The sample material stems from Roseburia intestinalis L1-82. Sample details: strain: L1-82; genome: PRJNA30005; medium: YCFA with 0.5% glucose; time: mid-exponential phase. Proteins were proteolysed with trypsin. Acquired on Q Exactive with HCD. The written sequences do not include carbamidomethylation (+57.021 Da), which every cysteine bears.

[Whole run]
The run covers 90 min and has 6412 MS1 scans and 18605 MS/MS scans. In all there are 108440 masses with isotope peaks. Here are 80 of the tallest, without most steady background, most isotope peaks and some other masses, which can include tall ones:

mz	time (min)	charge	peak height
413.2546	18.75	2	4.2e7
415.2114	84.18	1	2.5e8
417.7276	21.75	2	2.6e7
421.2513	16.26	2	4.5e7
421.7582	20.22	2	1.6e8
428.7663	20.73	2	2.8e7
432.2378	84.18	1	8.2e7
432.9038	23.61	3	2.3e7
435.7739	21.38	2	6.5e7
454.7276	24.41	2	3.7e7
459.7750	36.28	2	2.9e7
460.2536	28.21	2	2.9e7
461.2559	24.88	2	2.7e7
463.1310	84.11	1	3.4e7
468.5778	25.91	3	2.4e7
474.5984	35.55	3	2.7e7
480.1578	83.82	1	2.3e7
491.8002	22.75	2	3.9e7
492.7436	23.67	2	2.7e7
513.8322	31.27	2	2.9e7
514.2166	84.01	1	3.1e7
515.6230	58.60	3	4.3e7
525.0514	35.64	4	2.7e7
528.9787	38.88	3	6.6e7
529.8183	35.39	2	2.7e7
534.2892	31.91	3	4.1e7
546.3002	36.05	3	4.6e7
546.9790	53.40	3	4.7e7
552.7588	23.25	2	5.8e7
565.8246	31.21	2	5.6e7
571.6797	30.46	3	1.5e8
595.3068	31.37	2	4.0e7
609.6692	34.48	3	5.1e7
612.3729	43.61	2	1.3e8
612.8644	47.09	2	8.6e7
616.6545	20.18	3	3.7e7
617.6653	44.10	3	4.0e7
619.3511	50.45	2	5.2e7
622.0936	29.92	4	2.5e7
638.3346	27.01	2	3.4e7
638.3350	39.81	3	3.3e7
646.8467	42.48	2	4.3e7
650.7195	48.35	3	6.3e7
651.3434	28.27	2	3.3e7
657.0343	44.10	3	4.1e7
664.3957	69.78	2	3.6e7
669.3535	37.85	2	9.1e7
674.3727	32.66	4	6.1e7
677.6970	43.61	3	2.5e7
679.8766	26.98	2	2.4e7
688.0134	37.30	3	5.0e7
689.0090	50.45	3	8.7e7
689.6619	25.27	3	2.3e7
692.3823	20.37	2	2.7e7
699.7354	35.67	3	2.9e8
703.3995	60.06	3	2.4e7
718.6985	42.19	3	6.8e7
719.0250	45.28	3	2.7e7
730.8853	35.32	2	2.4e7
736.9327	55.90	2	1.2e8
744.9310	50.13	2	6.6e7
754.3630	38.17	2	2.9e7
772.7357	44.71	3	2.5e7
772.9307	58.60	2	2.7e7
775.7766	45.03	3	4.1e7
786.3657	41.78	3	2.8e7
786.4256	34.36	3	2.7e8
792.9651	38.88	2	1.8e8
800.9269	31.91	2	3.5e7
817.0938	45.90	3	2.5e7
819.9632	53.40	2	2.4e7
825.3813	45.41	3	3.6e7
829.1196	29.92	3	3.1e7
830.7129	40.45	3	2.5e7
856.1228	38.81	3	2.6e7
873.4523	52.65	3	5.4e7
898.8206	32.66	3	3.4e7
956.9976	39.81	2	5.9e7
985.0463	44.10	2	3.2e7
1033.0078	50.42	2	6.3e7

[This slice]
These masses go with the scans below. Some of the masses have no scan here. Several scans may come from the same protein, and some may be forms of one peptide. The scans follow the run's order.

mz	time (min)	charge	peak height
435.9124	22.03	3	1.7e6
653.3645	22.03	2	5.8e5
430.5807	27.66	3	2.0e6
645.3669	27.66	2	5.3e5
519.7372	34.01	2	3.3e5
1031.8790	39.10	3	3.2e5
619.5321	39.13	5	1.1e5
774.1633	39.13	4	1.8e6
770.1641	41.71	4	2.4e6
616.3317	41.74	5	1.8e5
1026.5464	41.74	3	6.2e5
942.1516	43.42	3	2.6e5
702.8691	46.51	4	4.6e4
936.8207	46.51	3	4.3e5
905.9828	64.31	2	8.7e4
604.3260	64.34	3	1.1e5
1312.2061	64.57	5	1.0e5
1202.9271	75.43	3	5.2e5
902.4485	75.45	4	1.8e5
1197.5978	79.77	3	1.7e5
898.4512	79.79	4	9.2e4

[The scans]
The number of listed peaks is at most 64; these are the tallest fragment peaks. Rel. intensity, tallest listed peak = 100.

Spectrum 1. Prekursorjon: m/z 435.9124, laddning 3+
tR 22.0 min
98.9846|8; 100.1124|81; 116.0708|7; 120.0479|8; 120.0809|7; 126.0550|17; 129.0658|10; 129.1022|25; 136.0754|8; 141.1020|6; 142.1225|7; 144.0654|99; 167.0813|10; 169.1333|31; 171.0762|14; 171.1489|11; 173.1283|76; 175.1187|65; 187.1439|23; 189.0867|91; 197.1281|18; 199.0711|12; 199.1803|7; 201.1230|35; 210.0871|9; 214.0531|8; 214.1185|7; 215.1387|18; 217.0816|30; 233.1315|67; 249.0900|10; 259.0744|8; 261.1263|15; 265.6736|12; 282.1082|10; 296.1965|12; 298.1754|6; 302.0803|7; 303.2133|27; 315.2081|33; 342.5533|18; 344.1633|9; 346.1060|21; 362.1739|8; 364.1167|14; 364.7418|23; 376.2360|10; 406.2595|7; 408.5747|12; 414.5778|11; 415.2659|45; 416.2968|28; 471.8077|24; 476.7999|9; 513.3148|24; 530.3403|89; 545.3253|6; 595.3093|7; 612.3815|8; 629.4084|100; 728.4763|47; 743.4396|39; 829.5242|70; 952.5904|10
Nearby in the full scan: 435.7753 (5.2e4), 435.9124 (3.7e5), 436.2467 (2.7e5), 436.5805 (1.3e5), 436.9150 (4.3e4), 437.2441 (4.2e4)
Peptide call: DTM(ox)ITVVNLKR
Certainty: firm, 99%
Source protein: Stage 0 sporulation protein A homolog (cheV, C7G6V9)
Interpreted peaks: y1 +R 175.1187 | y2 +K 303.2133 | y3 +L 416.2968 | y4 +N 530.3403 | y4^2 265.6736 | y5 +V 629.4084 | y5^2 315.2081 | y6 +V 728.4763 | y6^2 364.7418 | y7 +T 829.5242 | y7^2 415.2659 | y8^2 +I 471.8077 | y9^2 +M(ox) 545.3253 | b2 +DT 217.0816 | b3 +M(ox) 364.1167 | y4-17 513.3148 | y5-17 612.3815 | y7-18^2 406.2595 | b2-18 199.0711 | b3-18 346.1060 | a2 189.0867 | p-64^3 414.5778 | int(TV-28) 173.1283 | int(IT-28) 187.1439 | int(IT-18) 197.1281 | int(TV) 201.1230 | int(VN) 214.1185 | int(IT) 215.1387 | int(M(ox)I-28) 233.1315 | int(TM(ox)) 249.0900 | int(M(ox)I) 261.1263 | int(TM(ox)I-18) 344.1633 | int(TM(ox)I) 362.1739

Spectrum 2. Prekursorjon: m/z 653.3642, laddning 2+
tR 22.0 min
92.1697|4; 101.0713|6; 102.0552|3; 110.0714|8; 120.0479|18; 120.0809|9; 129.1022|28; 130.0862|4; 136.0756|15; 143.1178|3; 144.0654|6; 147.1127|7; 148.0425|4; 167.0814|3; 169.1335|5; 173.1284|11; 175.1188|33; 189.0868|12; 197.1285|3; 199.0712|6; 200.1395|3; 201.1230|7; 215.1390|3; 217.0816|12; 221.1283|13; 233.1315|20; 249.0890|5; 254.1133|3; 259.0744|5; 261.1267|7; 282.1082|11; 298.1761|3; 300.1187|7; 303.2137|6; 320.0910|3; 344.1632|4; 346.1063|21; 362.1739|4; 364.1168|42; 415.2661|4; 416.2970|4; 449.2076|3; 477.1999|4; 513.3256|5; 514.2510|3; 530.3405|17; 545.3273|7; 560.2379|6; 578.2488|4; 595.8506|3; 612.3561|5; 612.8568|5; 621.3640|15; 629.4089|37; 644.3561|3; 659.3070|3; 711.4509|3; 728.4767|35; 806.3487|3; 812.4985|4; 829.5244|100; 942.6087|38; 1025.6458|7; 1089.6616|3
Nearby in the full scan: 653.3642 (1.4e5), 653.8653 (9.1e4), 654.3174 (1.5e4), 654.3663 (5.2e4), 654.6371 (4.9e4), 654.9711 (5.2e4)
The same neutral mass as scan 1, in a different charge state and at about the same time. Shared peaks include that scan's y2, y3, y4, y5, y6, y7, y7^2 and y9^2.
Peptide call: DTM(ox)ITVVNLKR
Certainty: firm, 99%
Source protein: Stage 0 sporulation protein A homolog (cheV, C7G6V9)
Interpreted peaks: y1 +R 175.1188 | y2 +K 303.2137 | y3 +L 416.2970 | y4 +N 530.3405 | y5 +V 629.4089 | y6 +V 728.4767 | y7 +T 829.5244 | y7^2 415.2661 | y8 +I 942.6087 | y9^2 +M(ox) 545.3273 | y10^2 +T 595.8506 | b2 +DT 217.0816 | b3 +M(ox) 364.1168 | b4 +I 477.1999 | b5 +T 578.2488 | y6-17 711.4509 | y7-17 812.4985 | y9-64 1025.6458 | y9-64^2 513.3256 | b2-18 199.0712 | b3-64 300.1187 | b3-18 346.1063 | b5-64 514.2510 | b5-18 560.2379 | b6-18 659.3070 | a2 189.0868 | a4 449.2076 | p-64^2 621.3640 | p-18^2 644.3561 | int(TV-28) 173.1284 | int(IT-18) 197.1285 | int(TV) 201.1230 | int(IT) 215.1390 | int(M(ox)I-28) 233.1315 | int(TM(ox)) 249.0890 | int(M(ox)I) 261.1267 | int(TM(ox)I-18) 344.1632 | int(TM(ox)I) 362.1739

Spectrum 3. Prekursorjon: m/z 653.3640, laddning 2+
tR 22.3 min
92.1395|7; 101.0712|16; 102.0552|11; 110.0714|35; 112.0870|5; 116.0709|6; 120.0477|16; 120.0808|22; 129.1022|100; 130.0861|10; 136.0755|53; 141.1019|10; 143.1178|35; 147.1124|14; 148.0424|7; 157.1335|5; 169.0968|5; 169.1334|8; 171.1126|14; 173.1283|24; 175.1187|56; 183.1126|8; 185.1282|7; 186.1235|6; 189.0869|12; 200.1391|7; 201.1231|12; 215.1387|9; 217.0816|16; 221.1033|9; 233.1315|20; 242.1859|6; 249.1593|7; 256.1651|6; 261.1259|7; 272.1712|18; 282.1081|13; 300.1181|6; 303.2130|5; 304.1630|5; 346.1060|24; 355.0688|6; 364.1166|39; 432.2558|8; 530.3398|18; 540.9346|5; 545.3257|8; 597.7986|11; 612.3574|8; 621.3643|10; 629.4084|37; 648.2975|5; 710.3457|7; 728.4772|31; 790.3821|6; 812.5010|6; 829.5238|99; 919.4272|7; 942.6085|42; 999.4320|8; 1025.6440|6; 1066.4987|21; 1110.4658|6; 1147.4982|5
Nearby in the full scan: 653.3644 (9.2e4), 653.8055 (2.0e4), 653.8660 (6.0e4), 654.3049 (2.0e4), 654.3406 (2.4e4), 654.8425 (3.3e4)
Same precursor as scan 2 and at about the same time. The peaks in common include scan 2's y1, y2, y4, y5, y6, y7, y8 and y9^2.
Peptide call: DTM(ox)ITVVNLKR
Certainty: firm, 99%
Source protein: Stage 0 sporulation protein A homolog (cheV, C7G6V9)
Interpreted peaks: y1 +R 175.1187 | y2 +K 303.2130 | y4 +NL 530.3398 | y5 +V 629.4084 | y6 +V 728.4772 | y7 +T 829.5238 | y8 +I 942.6085 | y9^2 +M(ox) 545.3257 | b2 +DT 217.0816 | b3 +M(ox) 364.1166 | y7-17 812.5010 | y9-64 1025.6440 | b3-64 300.1181 | b3-18 346.1060 | a2 189.0869 | p-64^2 621.3643 | imm. R-17 112.0870

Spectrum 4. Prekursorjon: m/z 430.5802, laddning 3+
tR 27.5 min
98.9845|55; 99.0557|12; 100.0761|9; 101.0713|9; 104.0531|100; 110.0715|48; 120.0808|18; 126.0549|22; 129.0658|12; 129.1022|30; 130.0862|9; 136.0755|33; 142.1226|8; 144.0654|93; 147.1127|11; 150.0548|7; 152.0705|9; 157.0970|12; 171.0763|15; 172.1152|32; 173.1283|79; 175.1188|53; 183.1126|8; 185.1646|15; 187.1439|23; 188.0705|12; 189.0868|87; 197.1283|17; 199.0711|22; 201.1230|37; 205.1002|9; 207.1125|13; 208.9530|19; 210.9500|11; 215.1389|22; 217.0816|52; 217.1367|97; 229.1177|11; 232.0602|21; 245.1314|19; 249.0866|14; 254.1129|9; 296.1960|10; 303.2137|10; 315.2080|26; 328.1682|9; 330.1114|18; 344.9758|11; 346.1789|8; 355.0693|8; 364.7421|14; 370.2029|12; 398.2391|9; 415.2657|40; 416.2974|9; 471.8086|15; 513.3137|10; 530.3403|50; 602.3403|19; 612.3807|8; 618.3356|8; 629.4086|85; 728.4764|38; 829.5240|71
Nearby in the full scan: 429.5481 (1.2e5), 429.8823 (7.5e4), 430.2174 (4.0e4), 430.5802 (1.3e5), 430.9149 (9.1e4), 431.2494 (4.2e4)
Compared with scan 3, this peptide measures about 15.99 Da lighter. Shared peaks include scan 3's b2, y1, y2, y4, y5, y6 and y7.
Peptide call: DTMITVVNLKR
Certainty: firm, 99%
Source protein: Stage 0 sporulation protein A homolog (cheV, C7G6V9)
Interpreted peaks: y1 +R 175.1188 | y2 +K 303.2137 | y3 +L 416.2974 | y4 +N 530.3403 | y5 +V 629.4086 | y5^2 315.2080 | y6 +V 728.4764 | y6^2 364.7421 | y7 +T 829.5240 | y7^2 415.2657 | y8^2 +I 471.8086 | b2 +DT 217.0816 | y4-17 513.3137 | y5-17 612.3807 | b2-18 199.0711 | b3-18 330.1114 | a2 189.0868 | int(TV-28) 173.1283 | int(TV-18) 183.1126 | int(IT-28) 187.1439 | int(IT-18) 197.1283 | int(TV) 201.1230 | int(IT) 215.1389 | int(MI-28) 217.1367 | int(MI) 245.1314 | int(TMI-18) 328.1682 | int(TMI) 346.1789 | imm. M 104.0531

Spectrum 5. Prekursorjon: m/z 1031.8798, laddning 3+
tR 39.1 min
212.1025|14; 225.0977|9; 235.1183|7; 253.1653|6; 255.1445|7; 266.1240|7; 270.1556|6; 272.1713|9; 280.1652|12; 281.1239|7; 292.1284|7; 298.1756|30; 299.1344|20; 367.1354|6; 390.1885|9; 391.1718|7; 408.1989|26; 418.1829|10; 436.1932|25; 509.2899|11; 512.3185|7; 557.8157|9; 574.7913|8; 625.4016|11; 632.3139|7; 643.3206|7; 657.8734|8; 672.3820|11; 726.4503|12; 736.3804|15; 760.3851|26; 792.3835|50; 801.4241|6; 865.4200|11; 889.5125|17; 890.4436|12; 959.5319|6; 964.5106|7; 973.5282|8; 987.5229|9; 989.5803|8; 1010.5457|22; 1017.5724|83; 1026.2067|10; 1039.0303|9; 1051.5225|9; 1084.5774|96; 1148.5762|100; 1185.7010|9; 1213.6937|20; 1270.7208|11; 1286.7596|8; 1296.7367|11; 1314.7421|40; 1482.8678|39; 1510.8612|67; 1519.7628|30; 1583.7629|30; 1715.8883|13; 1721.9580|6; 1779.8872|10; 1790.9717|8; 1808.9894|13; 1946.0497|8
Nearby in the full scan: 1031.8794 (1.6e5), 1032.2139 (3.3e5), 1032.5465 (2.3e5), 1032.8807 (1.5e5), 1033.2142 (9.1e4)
Peptide call: IREILTYQPVTPVPNSHPSVEGIFM(ox)PR
Certainty: firm, 99%
Source protein: Stage 0 sporulation protein A homolog (cheV, C7G6V9)
Interpreted peaks: y2 +PR 272.1713 | y6 736.3804 | y7 +E 865.4200 | y9 +SV 1051.5225 | y10 +P 1148.5762 | y10^2 574.7913 | y11^2 +H 643.3206 | y14 +PNS 1583.7629 | y14^2 792.3835 | y16 +PV 1779.8872 | y16^2 890.4436 | y19^2 +PVT 1039.0303 | b4 512.3185 | b5 +L 625.4016 | b6 +T 726.4503 | b7 +Y 889.5125 | b8 +Q 1017.5724 | b8^2 509.2899 | b9^2 +P 557.8157 | b10 +V 1213.6937 | b11 +T 1314.7421 | b11^2 657.8734 | b13 +PV 1510.8612 | b15 +PN 1721.9580 | b16 +S 1808.9894 | b17 +H 1946.0497 | b17^2 973.5282 | y2-17 255.1445 | y6-64 672.3820 | y7-64 801.4241 | y9-64 987.5229 | y10-64 1084.5774 | y14-64 1519.7628 | y14-64^2 760.3851 | y16-64 1715.8883 | b2-17 253.1653 | b11-18 1296.7367 | b16-18 1790.9717 | a8 989.5803 | a10 1185.7010 | a13 1482.8678 | p-64^3 1010.5457 | p-17^3 1026.2067 | int(PN) 212.1025 | int(SH) 225.0977 | int(HP) 235.1183 | int(PVT-18) 280.1652 | int(PNS-18) 281.1239 | int(YQ) 292.1284 | int(PVT) 298.1756 | int(PNS) 299.1344 | int(PNSH) 436.1932 | int(PVPNSH) 632.3139

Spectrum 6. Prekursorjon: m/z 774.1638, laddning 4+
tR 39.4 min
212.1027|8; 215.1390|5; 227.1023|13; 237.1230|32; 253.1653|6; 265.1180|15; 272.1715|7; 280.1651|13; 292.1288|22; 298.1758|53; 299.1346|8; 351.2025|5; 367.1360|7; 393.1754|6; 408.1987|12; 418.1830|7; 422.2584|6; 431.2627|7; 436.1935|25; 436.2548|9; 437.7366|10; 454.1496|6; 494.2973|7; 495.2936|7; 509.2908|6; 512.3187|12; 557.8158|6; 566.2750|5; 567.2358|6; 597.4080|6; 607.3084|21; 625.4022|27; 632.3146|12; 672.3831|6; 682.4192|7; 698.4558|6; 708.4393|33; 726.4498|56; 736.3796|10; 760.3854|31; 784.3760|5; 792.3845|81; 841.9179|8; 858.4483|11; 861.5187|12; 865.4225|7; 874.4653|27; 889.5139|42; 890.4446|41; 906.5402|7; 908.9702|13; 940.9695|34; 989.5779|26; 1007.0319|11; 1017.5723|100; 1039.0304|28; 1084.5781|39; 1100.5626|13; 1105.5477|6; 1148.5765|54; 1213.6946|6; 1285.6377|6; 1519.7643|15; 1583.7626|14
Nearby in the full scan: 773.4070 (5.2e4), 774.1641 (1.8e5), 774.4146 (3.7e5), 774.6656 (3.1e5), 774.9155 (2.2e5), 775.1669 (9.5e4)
The same neutral mass as scan 5, at another charge and at about the same time. The peaks in common include that scan's y2, y6, y7, y10, y14, y14^2, y16^2 and y19^2.
Peptide call: IREILTYQPVTPVPNSHPSVEGIFM(ox)PR
Certainty: firm, 99%
Source protein: Stage 0 sporulation protein A homolog (cheV, C7G6V9)
Interpreted peaks: y2 +PR 272.1715 | y4 +FM(ox) 566.2750 | y6 +GI 736.3796 | y7 +E 865.4225 | y10 +PSV 1148.5765 | y11 +H 1285.6377 | y14 +PNS 1583.7626 | y14^2 792.3845 | y15^2 +V 841.9179 | y16^2 +P 890.4446 | y17^2 +T 940.9695 | y19^2 +PV 1039.0304 | b4 512.3187 | b5 +L 625.4022 | b6 +T 726.4498 | b7 +Y 889.5139 | b8 +Q 1017.5723 | b8^2 509.2908 | b9^2 +P 557.8158 | b10 +V 1213.6946 | y6-64 672.3831 | y10-64 1084.5781 | y14-64 1519.7643 | y14-64^2 760.3854 | y16-64^2 858.4483 | y17-64^2 908.9702 | y19-64^2 1007.0319 | b2-17 253.1653 | b4-17 495.2936 | b6-18 708.4393 | b7-18^2 436.2548 | a5 597.4080 | a6 698.4558 | a7 861.5187 | a8 989.5779 | int(PN) 212.1027 | int(LT) 215.1390 | int(TY-28) 237.1230 | int(TY) 265.1180 | int(PVT-18) 280.1651 | int(YQ) 292.1288 | int(PVT) 298.1758 | int(PNS) 299.1346 | int(TYQ) 393.1754 | int(PNSH) 436.1935 | int(PVTPV) 494.2973 | int(PVPNSH) 632.3146

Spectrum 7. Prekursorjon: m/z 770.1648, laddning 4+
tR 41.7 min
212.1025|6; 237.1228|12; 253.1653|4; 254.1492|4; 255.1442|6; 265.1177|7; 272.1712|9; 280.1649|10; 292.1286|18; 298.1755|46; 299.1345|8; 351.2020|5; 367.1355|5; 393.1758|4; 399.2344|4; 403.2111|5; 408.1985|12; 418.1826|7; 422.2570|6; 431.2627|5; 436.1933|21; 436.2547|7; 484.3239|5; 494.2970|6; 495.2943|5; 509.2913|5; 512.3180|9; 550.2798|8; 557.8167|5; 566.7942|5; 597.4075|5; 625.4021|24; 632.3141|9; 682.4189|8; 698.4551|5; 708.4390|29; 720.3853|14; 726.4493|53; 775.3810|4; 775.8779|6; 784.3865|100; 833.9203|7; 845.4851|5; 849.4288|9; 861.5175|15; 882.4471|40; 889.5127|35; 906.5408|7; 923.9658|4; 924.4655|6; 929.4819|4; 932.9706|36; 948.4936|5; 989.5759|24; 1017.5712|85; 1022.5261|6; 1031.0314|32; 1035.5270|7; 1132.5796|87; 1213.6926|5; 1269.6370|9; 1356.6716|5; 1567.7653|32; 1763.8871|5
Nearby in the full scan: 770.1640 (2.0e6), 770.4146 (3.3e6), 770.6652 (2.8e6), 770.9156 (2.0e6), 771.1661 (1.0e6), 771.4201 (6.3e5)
Against scan 5, the neutral mass is about 15.99 Da lighter. Recurring here: scan 5's b5, b6, b7, b8, b8^2, b9^2, b10 and y2. Moved by the same mass, divided by the ion's charge: that scan's y6 to 720.3853, y7 to 849.4288, y9 to 1035.5270, y10 to 1132.5796, y10^2 to 566.7942.
Peptide call: IREILTYQPVTPVPNSHPSVEGIFMPR
Certainty: firm, 99%
Source protein: Stage 0 sporulation protein A homolog (cheV, C7G6V9)
Interpreted peaks: y2 +PR 272.1712 | y3 +M 403.2111 | y4 +F 550.2798 | y6 +GI 720.3853 | y7 +E 849.4288 | y8 +V 948.4936 | y9 +S 1035.5270 | y10 +P 1132.5796 | y10^2 566.7942 | y11 +H 1269.6370 | y12 +S 1356.6716 | y14 +PN 1567.7653 | y14^2 784.3865 | y15^2 +V 833.9203 | y16 +P 1763.8871 | y16^2 882.4471 | y17^2 +T 932.9706 | y19^2 +PV 1031.0314 | b3 +IRE 399.2344 | b4 +I 512.3180 | b5 +L 625.4021 | b6 +T 726.4493 | b7 +Y 889.5127 | b8 +Q 1017.5712 | b8^2 509.2913 | b9^2 +P 557.8167 | b10 +V 1213.6926 | y2-17 255.1442 | y14-18^2 775.3810 | y14-17^2 775.8779 | y17-18^2 923.9658 | y17-17^2 924.4655 | y19-17^2 1022.5261 | b2-17 253.1653 | b4-17 495.2943 | b6-18 708.4390 | b7-18^2 436.2547 | a4 484.3239 | a5 597.4075 | a6 698.4551 | a7 861.5175 | a8 989.5759 | int(PN) 212.1025 | int(TY-28) 237.1228 | int(TY) 265.1177 | int(PVT-18) 280.1649 | int(YQ) 292.1286 | int(PVT) 298.1755 | int(PNS) 299.1345 | int(TYQ) 393.1758 | int(PNSH) 436.1933 | int(PVTPV) 494.2970 | int(PVPNSH) 632.3141

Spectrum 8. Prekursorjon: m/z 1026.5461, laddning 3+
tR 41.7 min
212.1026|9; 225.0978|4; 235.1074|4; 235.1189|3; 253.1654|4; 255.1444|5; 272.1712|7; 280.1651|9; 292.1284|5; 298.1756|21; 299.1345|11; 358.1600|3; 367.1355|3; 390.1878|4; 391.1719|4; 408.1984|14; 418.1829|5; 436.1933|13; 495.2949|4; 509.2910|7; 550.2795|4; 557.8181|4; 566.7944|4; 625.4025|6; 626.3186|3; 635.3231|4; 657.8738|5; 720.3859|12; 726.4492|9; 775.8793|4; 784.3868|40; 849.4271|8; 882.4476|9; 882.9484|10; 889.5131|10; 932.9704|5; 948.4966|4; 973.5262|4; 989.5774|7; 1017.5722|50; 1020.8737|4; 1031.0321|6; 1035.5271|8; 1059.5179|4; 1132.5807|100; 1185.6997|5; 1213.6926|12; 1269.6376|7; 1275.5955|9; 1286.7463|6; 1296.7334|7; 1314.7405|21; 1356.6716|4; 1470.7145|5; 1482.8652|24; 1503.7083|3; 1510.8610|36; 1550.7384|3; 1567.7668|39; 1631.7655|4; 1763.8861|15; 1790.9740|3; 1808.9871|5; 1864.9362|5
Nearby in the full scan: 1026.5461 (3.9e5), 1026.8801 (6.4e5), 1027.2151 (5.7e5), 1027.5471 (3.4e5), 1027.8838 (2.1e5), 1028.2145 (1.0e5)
The same neutral mass as scan 7, at another charge and at about the same time. The peaks in common include scan 7's y11, y12, y14, y14^2, y16, y16^2, y17^2 and y19^2.
Peptide call: IREILTYQPVTPVPNSHPSVEGIFMPR
Certainty: firm, 99%
Source protein: Stage 0 sporulation protein A homolog (cheV, C7G6V9)
Interpreted peaks: y2 +PR 272.1712 | y4 +FM 550.2795 | y6 +GI 720.3859 | y7 +E 849.4271 | y8 +V 948.4966 | y9 +S 1035.5271 | y10 +P 1132.5807 | y10^2 566.7944 | y11 +H 1269.6376 | y11^2 635.3231 | y12 +S 1356.6716 | y13 +N 1470.7145 | y14 +P 1567.7668 | y14^2 784.3868 | y16 +PV 1763.8861 | y16^2 882.4476 | y17 +T 1864.9362 | y17^2 932.9704 | y19^2 +PV 1031.0321 | b5 625.4025 | b6 +T 726.4492 | b7 +Y 889.5131 | b8 +Q 1017.5722 | b8^2 509.2910 | b9^2 +P 557.8181 | b10 +V 1213.6926 | b11 +T 1314.7405 | b11^2 657.8738 | b13 +PV 1510.8610 | b16 +PNS 1808.9871 | b17^2 +H 973.5262 | y2-17 255.1444 | y11-18^2 626.3186 | y14-17 1550.7384 | y14-17^2 775.8793 | b2-17 253.1654 | b4-17 495.2949 | b11-18 1296.7334 | b16-18 1790.9740 | a8 989.5774 | a10 1185.6997 | a11 1286.7463 | a13 1482.8652 | p-17^3 1020.8737 | int(PN) 212.1026 | int(SH) 225.0978 | int(HP) 235.1189 | int(PVT-18) 280.1651 | int(YQ) 292.1284 | int(PVT) 298.1756 | int(PNS) 299.1345 | int(PNSH) 436.1933 | y16^2+i 882.9484

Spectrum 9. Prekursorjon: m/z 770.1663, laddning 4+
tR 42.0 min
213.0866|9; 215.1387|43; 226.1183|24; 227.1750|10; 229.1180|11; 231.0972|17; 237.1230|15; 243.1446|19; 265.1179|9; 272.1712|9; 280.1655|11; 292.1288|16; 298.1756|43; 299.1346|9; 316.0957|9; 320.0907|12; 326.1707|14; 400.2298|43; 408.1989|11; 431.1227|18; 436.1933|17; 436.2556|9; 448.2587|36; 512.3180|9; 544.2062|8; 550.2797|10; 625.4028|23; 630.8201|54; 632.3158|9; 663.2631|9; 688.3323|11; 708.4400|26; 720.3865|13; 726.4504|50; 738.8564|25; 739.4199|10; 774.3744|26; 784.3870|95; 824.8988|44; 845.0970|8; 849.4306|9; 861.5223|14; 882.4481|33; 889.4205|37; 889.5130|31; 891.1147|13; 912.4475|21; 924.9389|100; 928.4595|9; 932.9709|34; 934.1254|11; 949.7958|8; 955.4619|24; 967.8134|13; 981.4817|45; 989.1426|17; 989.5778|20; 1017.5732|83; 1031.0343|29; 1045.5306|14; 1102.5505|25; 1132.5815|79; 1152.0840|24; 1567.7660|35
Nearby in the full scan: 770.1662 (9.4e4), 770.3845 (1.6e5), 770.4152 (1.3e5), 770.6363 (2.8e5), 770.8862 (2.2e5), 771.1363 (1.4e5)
The same precursor as scan 7 and at about the same time. The peaks in common include that scan's y6, y7, y10, y14, y14^2, y16^2, y17^2 and y19^2.
Peptide call: IREILTYQPVTPVPNSHPSVEGIFMPR
Certainty: firm, 99%
Source protein: Stage 0 sporulation protein A homolog (cheV, C7G6V9)
Interpreted peaks: y2 +PR 272.1712 | y4 +FM 550.2797 | y6 +GI 720.3865 | y7 +E 849.4306 | y10 +PSV 1132.5815 | y14 1567.7660 | y14^2 784.3870 | y16^2 +PV 882.4481 | y17^2 +T 932.9709 | y19^2 +PV 1031.0343 | b4 512.3180 | b5 +L 625.4028 | b6 +T 726.4504 | b7 +Y 889.5130 | b8 +Q 1017.5732 | b6-18 708.4400 | b7-18^2 436.2556 | a7 861.5223 | a8 989.5778 | int(PVT-18) 280.1655 | int(PVT) 298.1756 | int(PNS) 299.1346 | int(PNSH) 436.1933 | int(PVPNSH) 632.3158

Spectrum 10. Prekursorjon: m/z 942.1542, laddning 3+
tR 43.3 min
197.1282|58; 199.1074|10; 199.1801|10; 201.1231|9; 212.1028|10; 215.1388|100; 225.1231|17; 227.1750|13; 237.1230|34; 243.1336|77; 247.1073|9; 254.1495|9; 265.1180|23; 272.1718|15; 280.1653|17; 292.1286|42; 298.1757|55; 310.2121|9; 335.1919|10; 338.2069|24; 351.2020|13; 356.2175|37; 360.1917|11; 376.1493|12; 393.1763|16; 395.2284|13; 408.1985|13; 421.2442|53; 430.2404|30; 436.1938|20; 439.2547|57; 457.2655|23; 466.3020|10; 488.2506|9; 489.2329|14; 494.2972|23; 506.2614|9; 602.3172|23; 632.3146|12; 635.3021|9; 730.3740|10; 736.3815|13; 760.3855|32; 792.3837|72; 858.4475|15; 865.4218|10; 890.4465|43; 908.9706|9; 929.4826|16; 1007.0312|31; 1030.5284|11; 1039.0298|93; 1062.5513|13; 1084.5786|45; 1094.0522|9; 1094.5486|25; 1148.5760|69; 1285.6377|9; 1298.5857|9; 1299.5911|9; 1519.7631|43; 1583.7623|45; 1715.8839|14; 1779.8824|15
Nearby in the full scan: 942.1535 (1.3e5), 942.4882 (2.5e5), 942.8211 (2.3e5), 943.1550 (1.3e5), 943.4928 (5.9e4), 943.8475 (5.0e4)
Relative to scan 5, this peptide measures about 269.18 Da lighter. Recurring here: scan 5's y6, y7, y10, y14, y14^2, y16, y16^2 and y19^2. Moved by the same mass: that scan's b5 to 356.2175 (b3 here), b6 to 457.2655 (b4 here).
Peptide call: EILTYQPVTPVPNSHPSVEGIFM(ox)PR
Certainty: good, 90%
Source protein: Stage 0 sporulation protein A homolog (cheV, C7G6V9)
Interpreted peaks: y2 +PR 272.1718 | y6 736.3815 | y7 +E 865.4218 | y10 +PSV 1148.5760 | y11 +H 1285.6377 | y14 +PNS 1583.7623 | y14^2 792.3837 | y16 +PV 1779.8824 | y16^2 890.4465 | y19^2 +PVT 1039.0298 | b2 +EI 243.1336 | b3 +L 356.2175 | b4 +T 457.2655 | y10-64 1084.5786 | y14-64 1519.7631 | y14-64^2 760.3855 | y16-64 1715.8839 | y16-64^2 858.4475 | y19-64^2 1007.0312 | y20-18^2 1094.0522 | y20-17^2 1094.5486 | b2-18 225.1231 | b3-18 338.2069 | b4-18 439.2547 | b5-18 602.3172 | b6-18 730.3740 | a2 215.1388 | int(PV) 197.1282 | int(TP) 199.1074 | int(IL-28) 199.1801 | int(VT) 201.1231 | int(PN) 212.1028 | int(IL) 227.1750 | int(TY-28) 237.1230 | int(TY-18) 247.1073 | int(TY) 265.1180 | int(PVT-18) 280.1653 | int(YQ) 292.1286 | int(PVT) 298.1757 | int(TYQ) 393.1763 | int(PVTP) 395.2284 | int(PNSH) 436.1938 | int(YQPV) 488.2506 | int(PVTPV) 494.2972 | int(LTYQ) 506.2614 | int(PVPNSH) 632.3146

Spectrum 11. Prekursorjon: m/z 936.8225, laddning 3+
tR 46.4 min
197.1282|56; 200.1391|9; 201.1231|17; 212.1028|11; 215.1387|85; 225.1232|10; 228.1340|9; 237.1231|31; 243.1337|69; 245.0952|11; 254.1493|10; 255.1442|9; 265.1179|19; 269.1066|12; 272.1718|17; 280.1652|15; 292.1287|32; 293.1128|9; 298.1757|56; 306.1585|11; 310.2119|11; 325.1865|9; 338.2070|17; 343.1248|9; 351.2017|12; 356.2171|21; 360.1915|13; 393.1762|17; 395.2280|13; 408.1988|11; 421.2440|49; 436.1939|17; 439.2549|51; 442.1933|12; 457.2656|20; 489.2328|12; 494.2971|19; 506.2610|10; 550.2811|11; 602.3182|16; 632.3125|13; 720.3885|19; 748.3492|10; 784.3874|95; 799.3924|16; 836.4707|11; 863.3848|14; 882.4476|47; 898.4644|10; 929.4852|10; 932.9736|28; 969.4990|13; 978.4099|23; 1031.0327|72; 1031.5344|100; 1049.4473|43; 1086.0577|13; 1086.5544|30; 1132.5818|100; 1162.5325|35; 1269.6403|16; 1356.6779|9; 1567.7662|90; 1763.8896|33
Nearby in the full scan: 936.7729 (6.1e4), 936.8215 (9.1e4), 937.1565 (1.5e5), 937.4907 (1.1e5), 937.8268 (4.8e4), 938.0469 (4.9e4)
Against scan 10, this peptide measures about 16.00 Da lighter. The peaks in common include that scan's b2, b3, b4 and y2. Shifted by that mass, divided by the ion's charge: scan 10's y6 to 720.3885, y10 to 1132.5818, y11 to 1269.6403, y14 to 1567.7662, y14^2 to 784.3874.
Peptide call: EILTYQPVTPVPNSHPSVEGIFMPR
Certainty: firm, 99%
Source protein: Stage 0 sporulation protein A homolog (cheV, C7G6V9)
Interpreted peaks: y2 +PR 272.1718 | y4 +FM 550.2811 | y6 +GI 720.3885 | y10 1132.5818 | y11 +H 1269.6403 | y12 +S 1356.6779 | y14 +PN 1567.7662 | y14^2 784.3874 | y16 +PV 1763.8896 | y16^2 882.4476 | y17^2 +T 932.9736 | y19^2 +PV 1031.0327 | b2 +EI 243.1337 | b3 +L 356.2171 | b4 +T 457.2656 | y2-17 255.1442 | y20-18^2 1086.0577 | y20-17^2 1086.5544 | b2-18 225.1232 | b3-18 338.2070 | b4-18 439.2549 | b5-18 602.3182 | a2 215.1387 | int(PV) 197.1282 | int(VT) 201.1231 | int(PN) 212.1028 | int(TY-28) 237.1231 | int(TY) 265.1179 | int(PVT-18) 280.1652 | int(YQ) 292.1287 | int(PVT) 298.1757 | int(QPV) 325.1865 | int(TYQ) 393.1762 | int(PVTP) 395.2280 | int(PNSH) 436.1939 | int(PVTPV) 494.2971 | int(LTYQ) 506.2610 | int(PVPNSH) 632.3125 | y19^2+i 1031.5344

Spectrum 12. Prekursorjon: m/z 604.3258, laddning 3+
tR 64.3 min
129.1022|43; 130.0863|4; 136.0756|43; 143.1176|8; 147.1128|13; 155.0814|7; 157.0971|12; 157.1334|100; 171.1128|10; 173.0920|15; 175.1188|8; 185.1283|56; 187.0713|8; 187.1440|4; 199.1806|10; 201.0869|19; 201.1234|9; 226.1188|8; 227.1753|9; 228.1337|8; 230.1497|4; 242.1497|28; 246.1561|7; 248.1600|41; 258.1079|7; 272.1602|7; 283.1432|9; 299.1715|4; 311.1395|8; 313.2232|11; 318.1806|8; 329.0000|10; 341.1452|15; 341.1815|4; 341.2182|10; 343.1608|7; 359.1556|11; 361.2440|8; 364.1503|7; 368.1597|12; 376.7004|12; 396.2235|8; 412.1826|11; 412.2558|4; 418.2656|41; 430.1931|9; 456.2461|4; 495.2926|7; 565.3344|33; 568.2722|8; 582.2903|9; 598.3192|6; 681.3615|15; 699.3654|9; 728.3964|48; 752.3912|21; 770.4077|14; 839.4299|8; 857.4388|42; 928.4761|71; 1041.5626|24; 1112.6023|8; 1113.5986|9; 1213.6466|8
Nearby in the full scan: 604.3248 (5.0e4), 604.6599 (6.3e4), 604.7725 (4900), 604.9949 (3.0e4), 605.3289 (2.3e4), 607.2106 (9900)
Peptide call: ALGVADATAIAEYFGLTK
Certainty: firm, 99%
Source protein: N-acetylmuramoyl-L-alanine amidase (cwlC, C7G9H6)
Interpreted peaks: y1 +K 147.1128 | y2 +T 248.1600 | y3 +L 361.2440 | y4 +G 418.2656 | y5 +F 565.3344 | y6 +Y 728.3964 | y7 +E 857.4388 | y8 +A 928.4761 | y9 +I 1041.5626 | y10 +A 1112.6023 | y11 +T 1213.6466 | b2 +AL 185.1283 | b3 +G 242.1497 | b4 +V 341.2182 | b5 +A 412.2558 | b7 +DA 598.3192 | b8 +T 699.3654 | b9 +A 770.4077 | y1-18 129.1022 | y1-17 130.0863 | y2-18 230.1497 | y4-17^2 201.1234 | y7-18 839.4299 | b8-18 681.3615 | b9-18 752.3912 | a2 157.1334 | a4 313.2232 | int(LG-28) 143.1176 | int(AT-18) 155.0814 | int(GV) 157.0971 | int(LG) 171.1128 | int(AT) 173.0920 | int(AD) 187.0713 | int(AE) 201.0869 | int(GVA) 228.1337 | int(ADA) 258.1079 | int(GLT) 272.1602 | int(YF-28) 283.1432 | int(YF) 311.1395 | int(FGL) 318.1806 | int(GVAD) 343.1608 | int(ADAT) 359.1556 | int(AEY) 364.1503 | int(YFG) 368.1597 | imm. Y 136.0756 | y10+i 1113.5986

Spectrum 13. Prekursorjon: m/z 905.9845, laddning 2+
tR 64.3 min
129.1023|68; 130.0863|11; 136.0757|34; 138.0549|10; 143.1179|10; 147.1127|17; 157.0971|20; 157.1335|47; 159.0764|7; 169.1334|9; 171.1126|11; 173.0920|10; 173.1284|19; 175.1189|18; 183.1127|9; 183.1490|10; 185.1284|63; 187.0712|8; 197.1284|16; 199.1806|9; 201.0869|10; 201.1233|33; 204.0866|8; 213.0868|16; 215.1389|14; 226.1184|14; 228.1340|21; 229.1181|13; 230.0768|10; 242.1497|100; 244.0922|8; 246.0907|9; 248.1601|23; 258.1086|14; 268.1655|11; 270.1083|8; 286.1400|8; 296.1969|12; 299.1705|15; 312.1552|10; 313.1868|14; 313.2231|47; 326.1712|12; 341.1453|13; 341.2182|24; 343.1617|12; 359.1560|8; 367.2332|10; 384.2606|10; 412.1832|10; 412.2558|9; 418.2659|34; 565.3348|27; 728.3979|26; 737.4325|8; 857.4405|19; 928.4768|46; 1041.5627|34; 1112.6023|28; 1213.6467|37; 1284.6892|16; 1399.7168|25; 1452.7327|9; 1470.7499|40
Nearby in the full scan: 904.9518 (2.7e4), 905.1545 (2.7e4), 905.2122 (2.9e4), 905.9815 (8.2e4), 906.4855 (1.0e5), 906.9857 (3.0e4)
Same neutral mass as scan 12, in a different charge state and at about the same time. Recurring here: scan 12's y4, y5, y6, y7, y8, y9, y10 and y11.
Peptide call: ALGVADATAIAEYFGLTK
Certainty: firm, 99%
Source protein: N-acetylmuramoyl-L-alanine amidase (cwlC, C7G9H6)
Interpreted peaks: y1 +K 147.1127 | y2 +T 248.1601 | y4 +GL 418.2659 | y5 +F 565.3348 | y6 +Y 728.3979 | y7 +E 857.4405 | y8 +A 928.4768 | y9 +I 1041.5627 | y10 +A 1112.6023 | y11 +T 1213.6467 | y12 +A 1284.6892 | y13 +D 1399.7168 | y14 +A 1470.7499 | b2 +AL 185.1284 | b3 +G 242.1497 | b4 +V 341.2182 | b5 +A 412.2558 | y1-18 129.1023 | y1-17 130.0863 | y14-18 1452.7327 | a2 157.1335 | a4 313.2231 | a5 384.2606 | int(LG-28) 143.1179 | int(GV) 157.0971 | int(AD-28) 159.0764 | int(LG) 171.1126 | int(AT) 173.0920 | int(AD) 187.0712 | int(LT-18) 197.1284 | int(AE) 201.0869 | int(LT) 215.1389 | int(GVA) 228.1340 | int(ADA) 258.1086 | int(VAD) 286.1400 | int(GVAD) 343.1617 | int(ADAT) 359.1560 | imm. Y 136.0757

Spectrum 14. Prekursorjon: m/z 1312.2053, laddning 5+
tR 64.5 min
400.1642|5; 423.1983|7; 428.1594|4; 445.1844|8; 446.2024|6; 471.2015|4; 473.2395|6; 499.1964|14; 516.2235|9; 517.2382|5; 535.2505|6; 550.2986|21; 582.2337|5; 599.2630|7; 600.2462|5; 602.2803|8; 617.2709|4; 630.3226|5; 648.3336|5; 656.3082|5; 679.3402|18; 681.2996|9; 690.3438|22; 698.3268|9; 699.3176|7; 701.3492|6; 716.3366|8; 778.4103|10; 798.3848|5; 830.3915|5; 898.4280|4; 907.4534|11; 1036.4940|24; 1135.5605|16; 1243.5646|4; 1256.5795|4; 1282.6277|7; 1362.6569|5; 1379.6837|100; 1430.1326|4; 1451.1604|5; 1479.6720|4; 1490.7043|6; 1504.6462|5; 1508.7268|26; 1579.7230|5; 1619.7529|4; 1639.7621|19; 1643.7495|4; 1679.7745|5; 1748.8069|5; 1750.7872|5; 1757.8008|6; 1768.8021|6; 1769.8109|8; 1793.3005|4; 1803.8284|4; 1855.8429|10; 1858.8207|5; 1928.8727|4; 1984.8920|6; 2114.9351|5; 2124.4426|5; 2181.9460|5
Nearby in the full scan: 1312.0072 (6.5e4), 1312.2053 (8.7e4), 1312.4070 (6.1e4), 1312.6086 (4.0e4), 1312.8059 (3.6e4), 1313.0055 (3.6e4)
Peptide call: none found

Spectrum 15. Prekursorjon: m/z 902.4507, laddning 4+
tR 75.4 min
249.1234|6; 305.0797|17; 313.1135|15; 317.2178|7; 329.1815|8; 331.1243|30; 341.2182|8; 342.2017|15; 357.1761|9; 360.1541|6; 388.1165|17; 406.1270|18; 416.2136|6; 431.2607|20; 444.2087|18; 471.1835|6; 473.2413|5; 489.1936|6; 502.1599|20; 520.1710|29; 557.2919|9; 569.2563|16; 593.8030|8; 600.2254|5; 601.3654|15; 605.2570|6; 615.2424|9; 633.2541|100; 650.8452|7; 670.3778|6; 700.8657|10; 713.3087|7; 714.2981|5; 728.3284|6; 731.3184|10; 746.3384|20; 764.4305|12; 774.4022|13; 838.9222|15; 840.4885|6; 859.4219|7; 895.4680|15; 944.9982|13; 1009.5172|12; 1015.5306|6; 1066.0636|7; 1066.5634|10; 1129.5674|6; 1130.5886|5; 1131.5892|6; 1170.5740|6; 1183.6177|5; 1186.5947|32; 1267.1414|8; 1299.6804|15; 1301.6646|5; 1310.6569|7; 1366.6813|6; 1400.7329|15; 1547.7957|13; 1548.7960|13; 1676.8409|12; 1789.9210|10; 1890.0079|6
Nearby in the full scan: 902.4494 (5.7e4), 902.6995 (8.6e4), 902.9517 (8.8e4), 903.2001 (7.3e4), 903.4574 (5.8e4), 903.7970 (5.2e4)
Peptide call: (ac)-M(ox)DTNILLESGTNELEVLEFTLGNNHYGINVAK
Certainty: firm, 99%
Source protein: Stage 0 sporulation protein A homolog (cheV, C7G6V9)
Interpreted peaks: y3 +VAK 317.2178 | y4 +N 431.2607 | y6 +GI 601.3654 | y7 +Y 764.4305 | y9 +NH 1015.5306 | y10 +N 1129.5674 | y11 +G 1186.5947 | y11^2 593.8030 | y12 +L 1299.6804 | y13 +T 1400.7329 | y13^2 700.8657 | y14 +F 1547.7957 | y14^2 774.4022 | y15 +E 1676.8409 | y15^2 838.9222 | y16 +L 1789.9210 | y16^2 895.4680 | y17^2 +V 944.9982 | y18^2 +E 1009.5172 | y19^2 +L 1066.0636 | y20^2 +E 1130.5886 | b2 +(ac)-M(ox)D 305.0797 | b3 +T 406.1270 | b4 +N 520.1710 | b5 +I 633.2541 | b6 +L 746.3384 | b7 +L 859.4219 | b3-18 388.1165 | b4-18 502.1599 | b5-64 569.2563 | b5-18 615.2424 | b6-18 728.3284 | a5 605.2570 | int(FT) 249.1234 | int(DTN-18) 313.1135 | int(TNI) 329.1815 | int(DTN) 331.1243 | int(NIL) 341.2182 | int(LEV) 342.2017 | int(NEL) 357.1761 | int(SGTN) 360.1541 | int(DTNI) 444.2087 | y19^2+i 1066.5634 | y14+i 1548.7960

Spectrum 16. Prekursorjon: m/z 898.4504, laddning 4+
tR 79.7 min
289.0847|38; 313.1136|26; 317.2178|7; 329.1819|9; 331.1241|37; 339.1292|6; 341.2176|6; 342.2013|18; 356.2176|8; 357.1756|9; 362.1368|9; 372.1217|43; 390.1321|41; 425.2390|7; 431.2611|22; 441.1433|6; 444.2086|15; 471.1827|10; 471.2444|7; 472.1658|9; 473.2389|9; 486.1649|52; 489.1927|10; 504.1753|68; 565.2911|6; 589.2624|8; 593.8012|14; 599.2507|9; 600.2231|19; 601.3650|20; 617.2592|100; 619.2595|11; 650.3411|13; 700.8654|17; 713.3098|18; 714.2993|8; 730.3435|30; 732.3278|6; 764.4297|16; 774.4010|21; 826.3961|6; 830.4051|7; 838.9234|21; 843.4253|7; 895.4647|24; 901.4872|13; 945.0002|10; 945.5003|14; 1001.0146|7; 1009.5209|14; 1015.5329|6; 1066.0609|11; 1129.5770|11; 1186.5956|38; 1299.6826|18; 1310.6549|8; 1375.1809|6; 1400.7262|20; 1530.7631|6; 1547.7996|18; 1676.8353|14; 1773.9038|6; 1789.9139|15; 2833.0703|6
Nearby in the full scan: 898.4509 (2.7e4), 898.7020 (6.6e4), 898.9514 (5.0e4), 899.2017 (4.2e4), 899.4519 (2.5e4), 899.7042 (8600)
Compared with scan 15, the neutral mass is about 16.00 Da lighter. Recurring here: scan 15's y14^2, y15, y15^2, y16, y16^2, y17^2, y18^2 and y19^2. Shifted by that mass: scan 15's b2 to 289.0847, b3 to 390.1321, b4 to 504.1753, b5 to 617.2592, b6 to 730.3435.
Peptide call: (ac)-MDTNILLESGTNELEVLEFTLGNNHYGINVAK
Certainty: firm, 99%
Source protein: Stage 0 sporulation protein A homolog (cheV, C7G6V9)
Interpreted peaks: y3 +VAK 317.2178 | y4 +N 431.2611 | y6 +GI 601.3650 | y7 +Y 764.4297 | y8 +H 901.4872 | y9 +N 1015.5329 | y10 +N 1129.5770 | y10^2 565.2911 | y11 +G 1186.5956 | y11^2 593.8012 | y12 +L 1299.6826 | y12^2 650.3411 | y13 +T 1400.7262 | y13^2 700.8654 | y14 +F 1547.7996 | y14^2 774.4010 | y15 +E 1676.8353 | y15^2 838.9234 | y16 +L 1789.9139 | y16^2 895.4647 | y17^2 +V 945.0002 | y18^2 +E 1009.5209 | y19^2 +L 1066.0609 | b2 +(ac)-MD 289.0847 | b3 +T 390.1321 | b4 +N 504.1753 | b5 +I 617.2592 | b6 +L 730.3435 | b7 +L 843.4253 | y14-17 1530.7631 | y15-17^2 830.4051 | y18-17^2 1001.0146 | b3-18 372.1217 | b4-18 486.1649 | b5-18 599.2507 | b6-17 713.3098 | b7-17 826.3961 | a3 362.1368 | a5 589.2624 | int(DTN-18) 313.1136 | int(TNI) 329.1819 | int(DTN) 331.1241 | int(NIL) 341.2176 | int(LEV) 342.2013 | int(LLE) 356.2176 | int(NEL) 357.1756 | int(DTNI) 444.2086 | int(ELEV) 471.2444 | y17^2+i 945.5003

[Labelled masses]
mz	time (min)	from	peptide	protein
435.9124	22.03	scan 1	DTM(ox)ITVVNLKR	cheV
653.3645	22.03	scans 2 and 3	DTM(ox)ITVVNLKR	cheV
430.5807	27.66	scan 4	DTMITVVNLKR	cheV
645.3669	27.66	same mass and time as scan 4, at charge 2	DTMITVVNLKR	cheV
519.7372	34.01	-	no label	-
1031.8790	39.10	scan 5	IREILTYQPVTPVPNSHPSVEGIFM(ox)PR	cheV
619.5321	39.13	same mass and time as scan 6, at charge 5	IREILTYQPVTPVPNSHPSVEGIFM(ox)PR	cheV
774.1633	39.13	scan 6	IREILTYQPVTPVPNSHPSVEGIFM(ox)PR	cheV
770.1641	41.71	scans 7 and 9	IREILTYQPVTPVPNSHPSVEGIFMPR	cheV
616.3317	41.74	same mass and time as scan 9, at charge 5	IREILTYQPVTPVPNSHPSVEGIFMPR	cheV
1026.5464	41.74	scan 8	IREILTYQPVTPVPNSHPSVEGIFMPR	cheV
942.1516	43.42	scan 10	EILTYQPVTPVPNSHPSVEGIFM(ox)PR	cheV
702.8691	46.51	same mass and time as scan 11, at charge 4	EILTYQPVTPVPNSHPSVEGIFMPR	cheV
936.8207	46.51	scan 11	EILTYQPVTPVPNSHPSVEGIFMPR	cheV
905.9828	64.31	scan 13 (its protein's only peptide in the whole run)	ALGVADATAIAEYFGLTK	cwlC (rests on one peptide)
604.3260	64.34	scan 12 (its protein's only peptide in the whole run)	ALGVADATAIAEYFGLTK	cwlC (rests on one peptide)
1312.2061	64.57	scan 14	no label	-
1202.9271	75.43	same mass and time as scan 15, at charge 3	(ac)-M(ox)DTNILLESGTNELEVLEFTLGNNHYGINVAK	cheV
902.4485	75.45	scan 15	(ac)-M(ox)DTNILLESGTNELEVLEFTLGNNHYGINVAK	cheV
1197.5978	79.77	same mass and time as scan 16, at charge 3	(ac)-MDTNILLESGTNELEVLEFTLGNNHYGINVAK	cheV
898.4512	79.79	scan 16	(ac)-MDTNILLESGTNELEVLEFTLGNNHYGINVAK	cheV

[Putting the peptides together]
- Scans 1, 2, 3, 4, 5, 6, 7, 8, 9, 10, 11, 15 and 16: 4 peptides of Stage 0 sporulation protein A homolog (cheV, C7G6V9). These scans cover residues 1-70 of its 302 residues.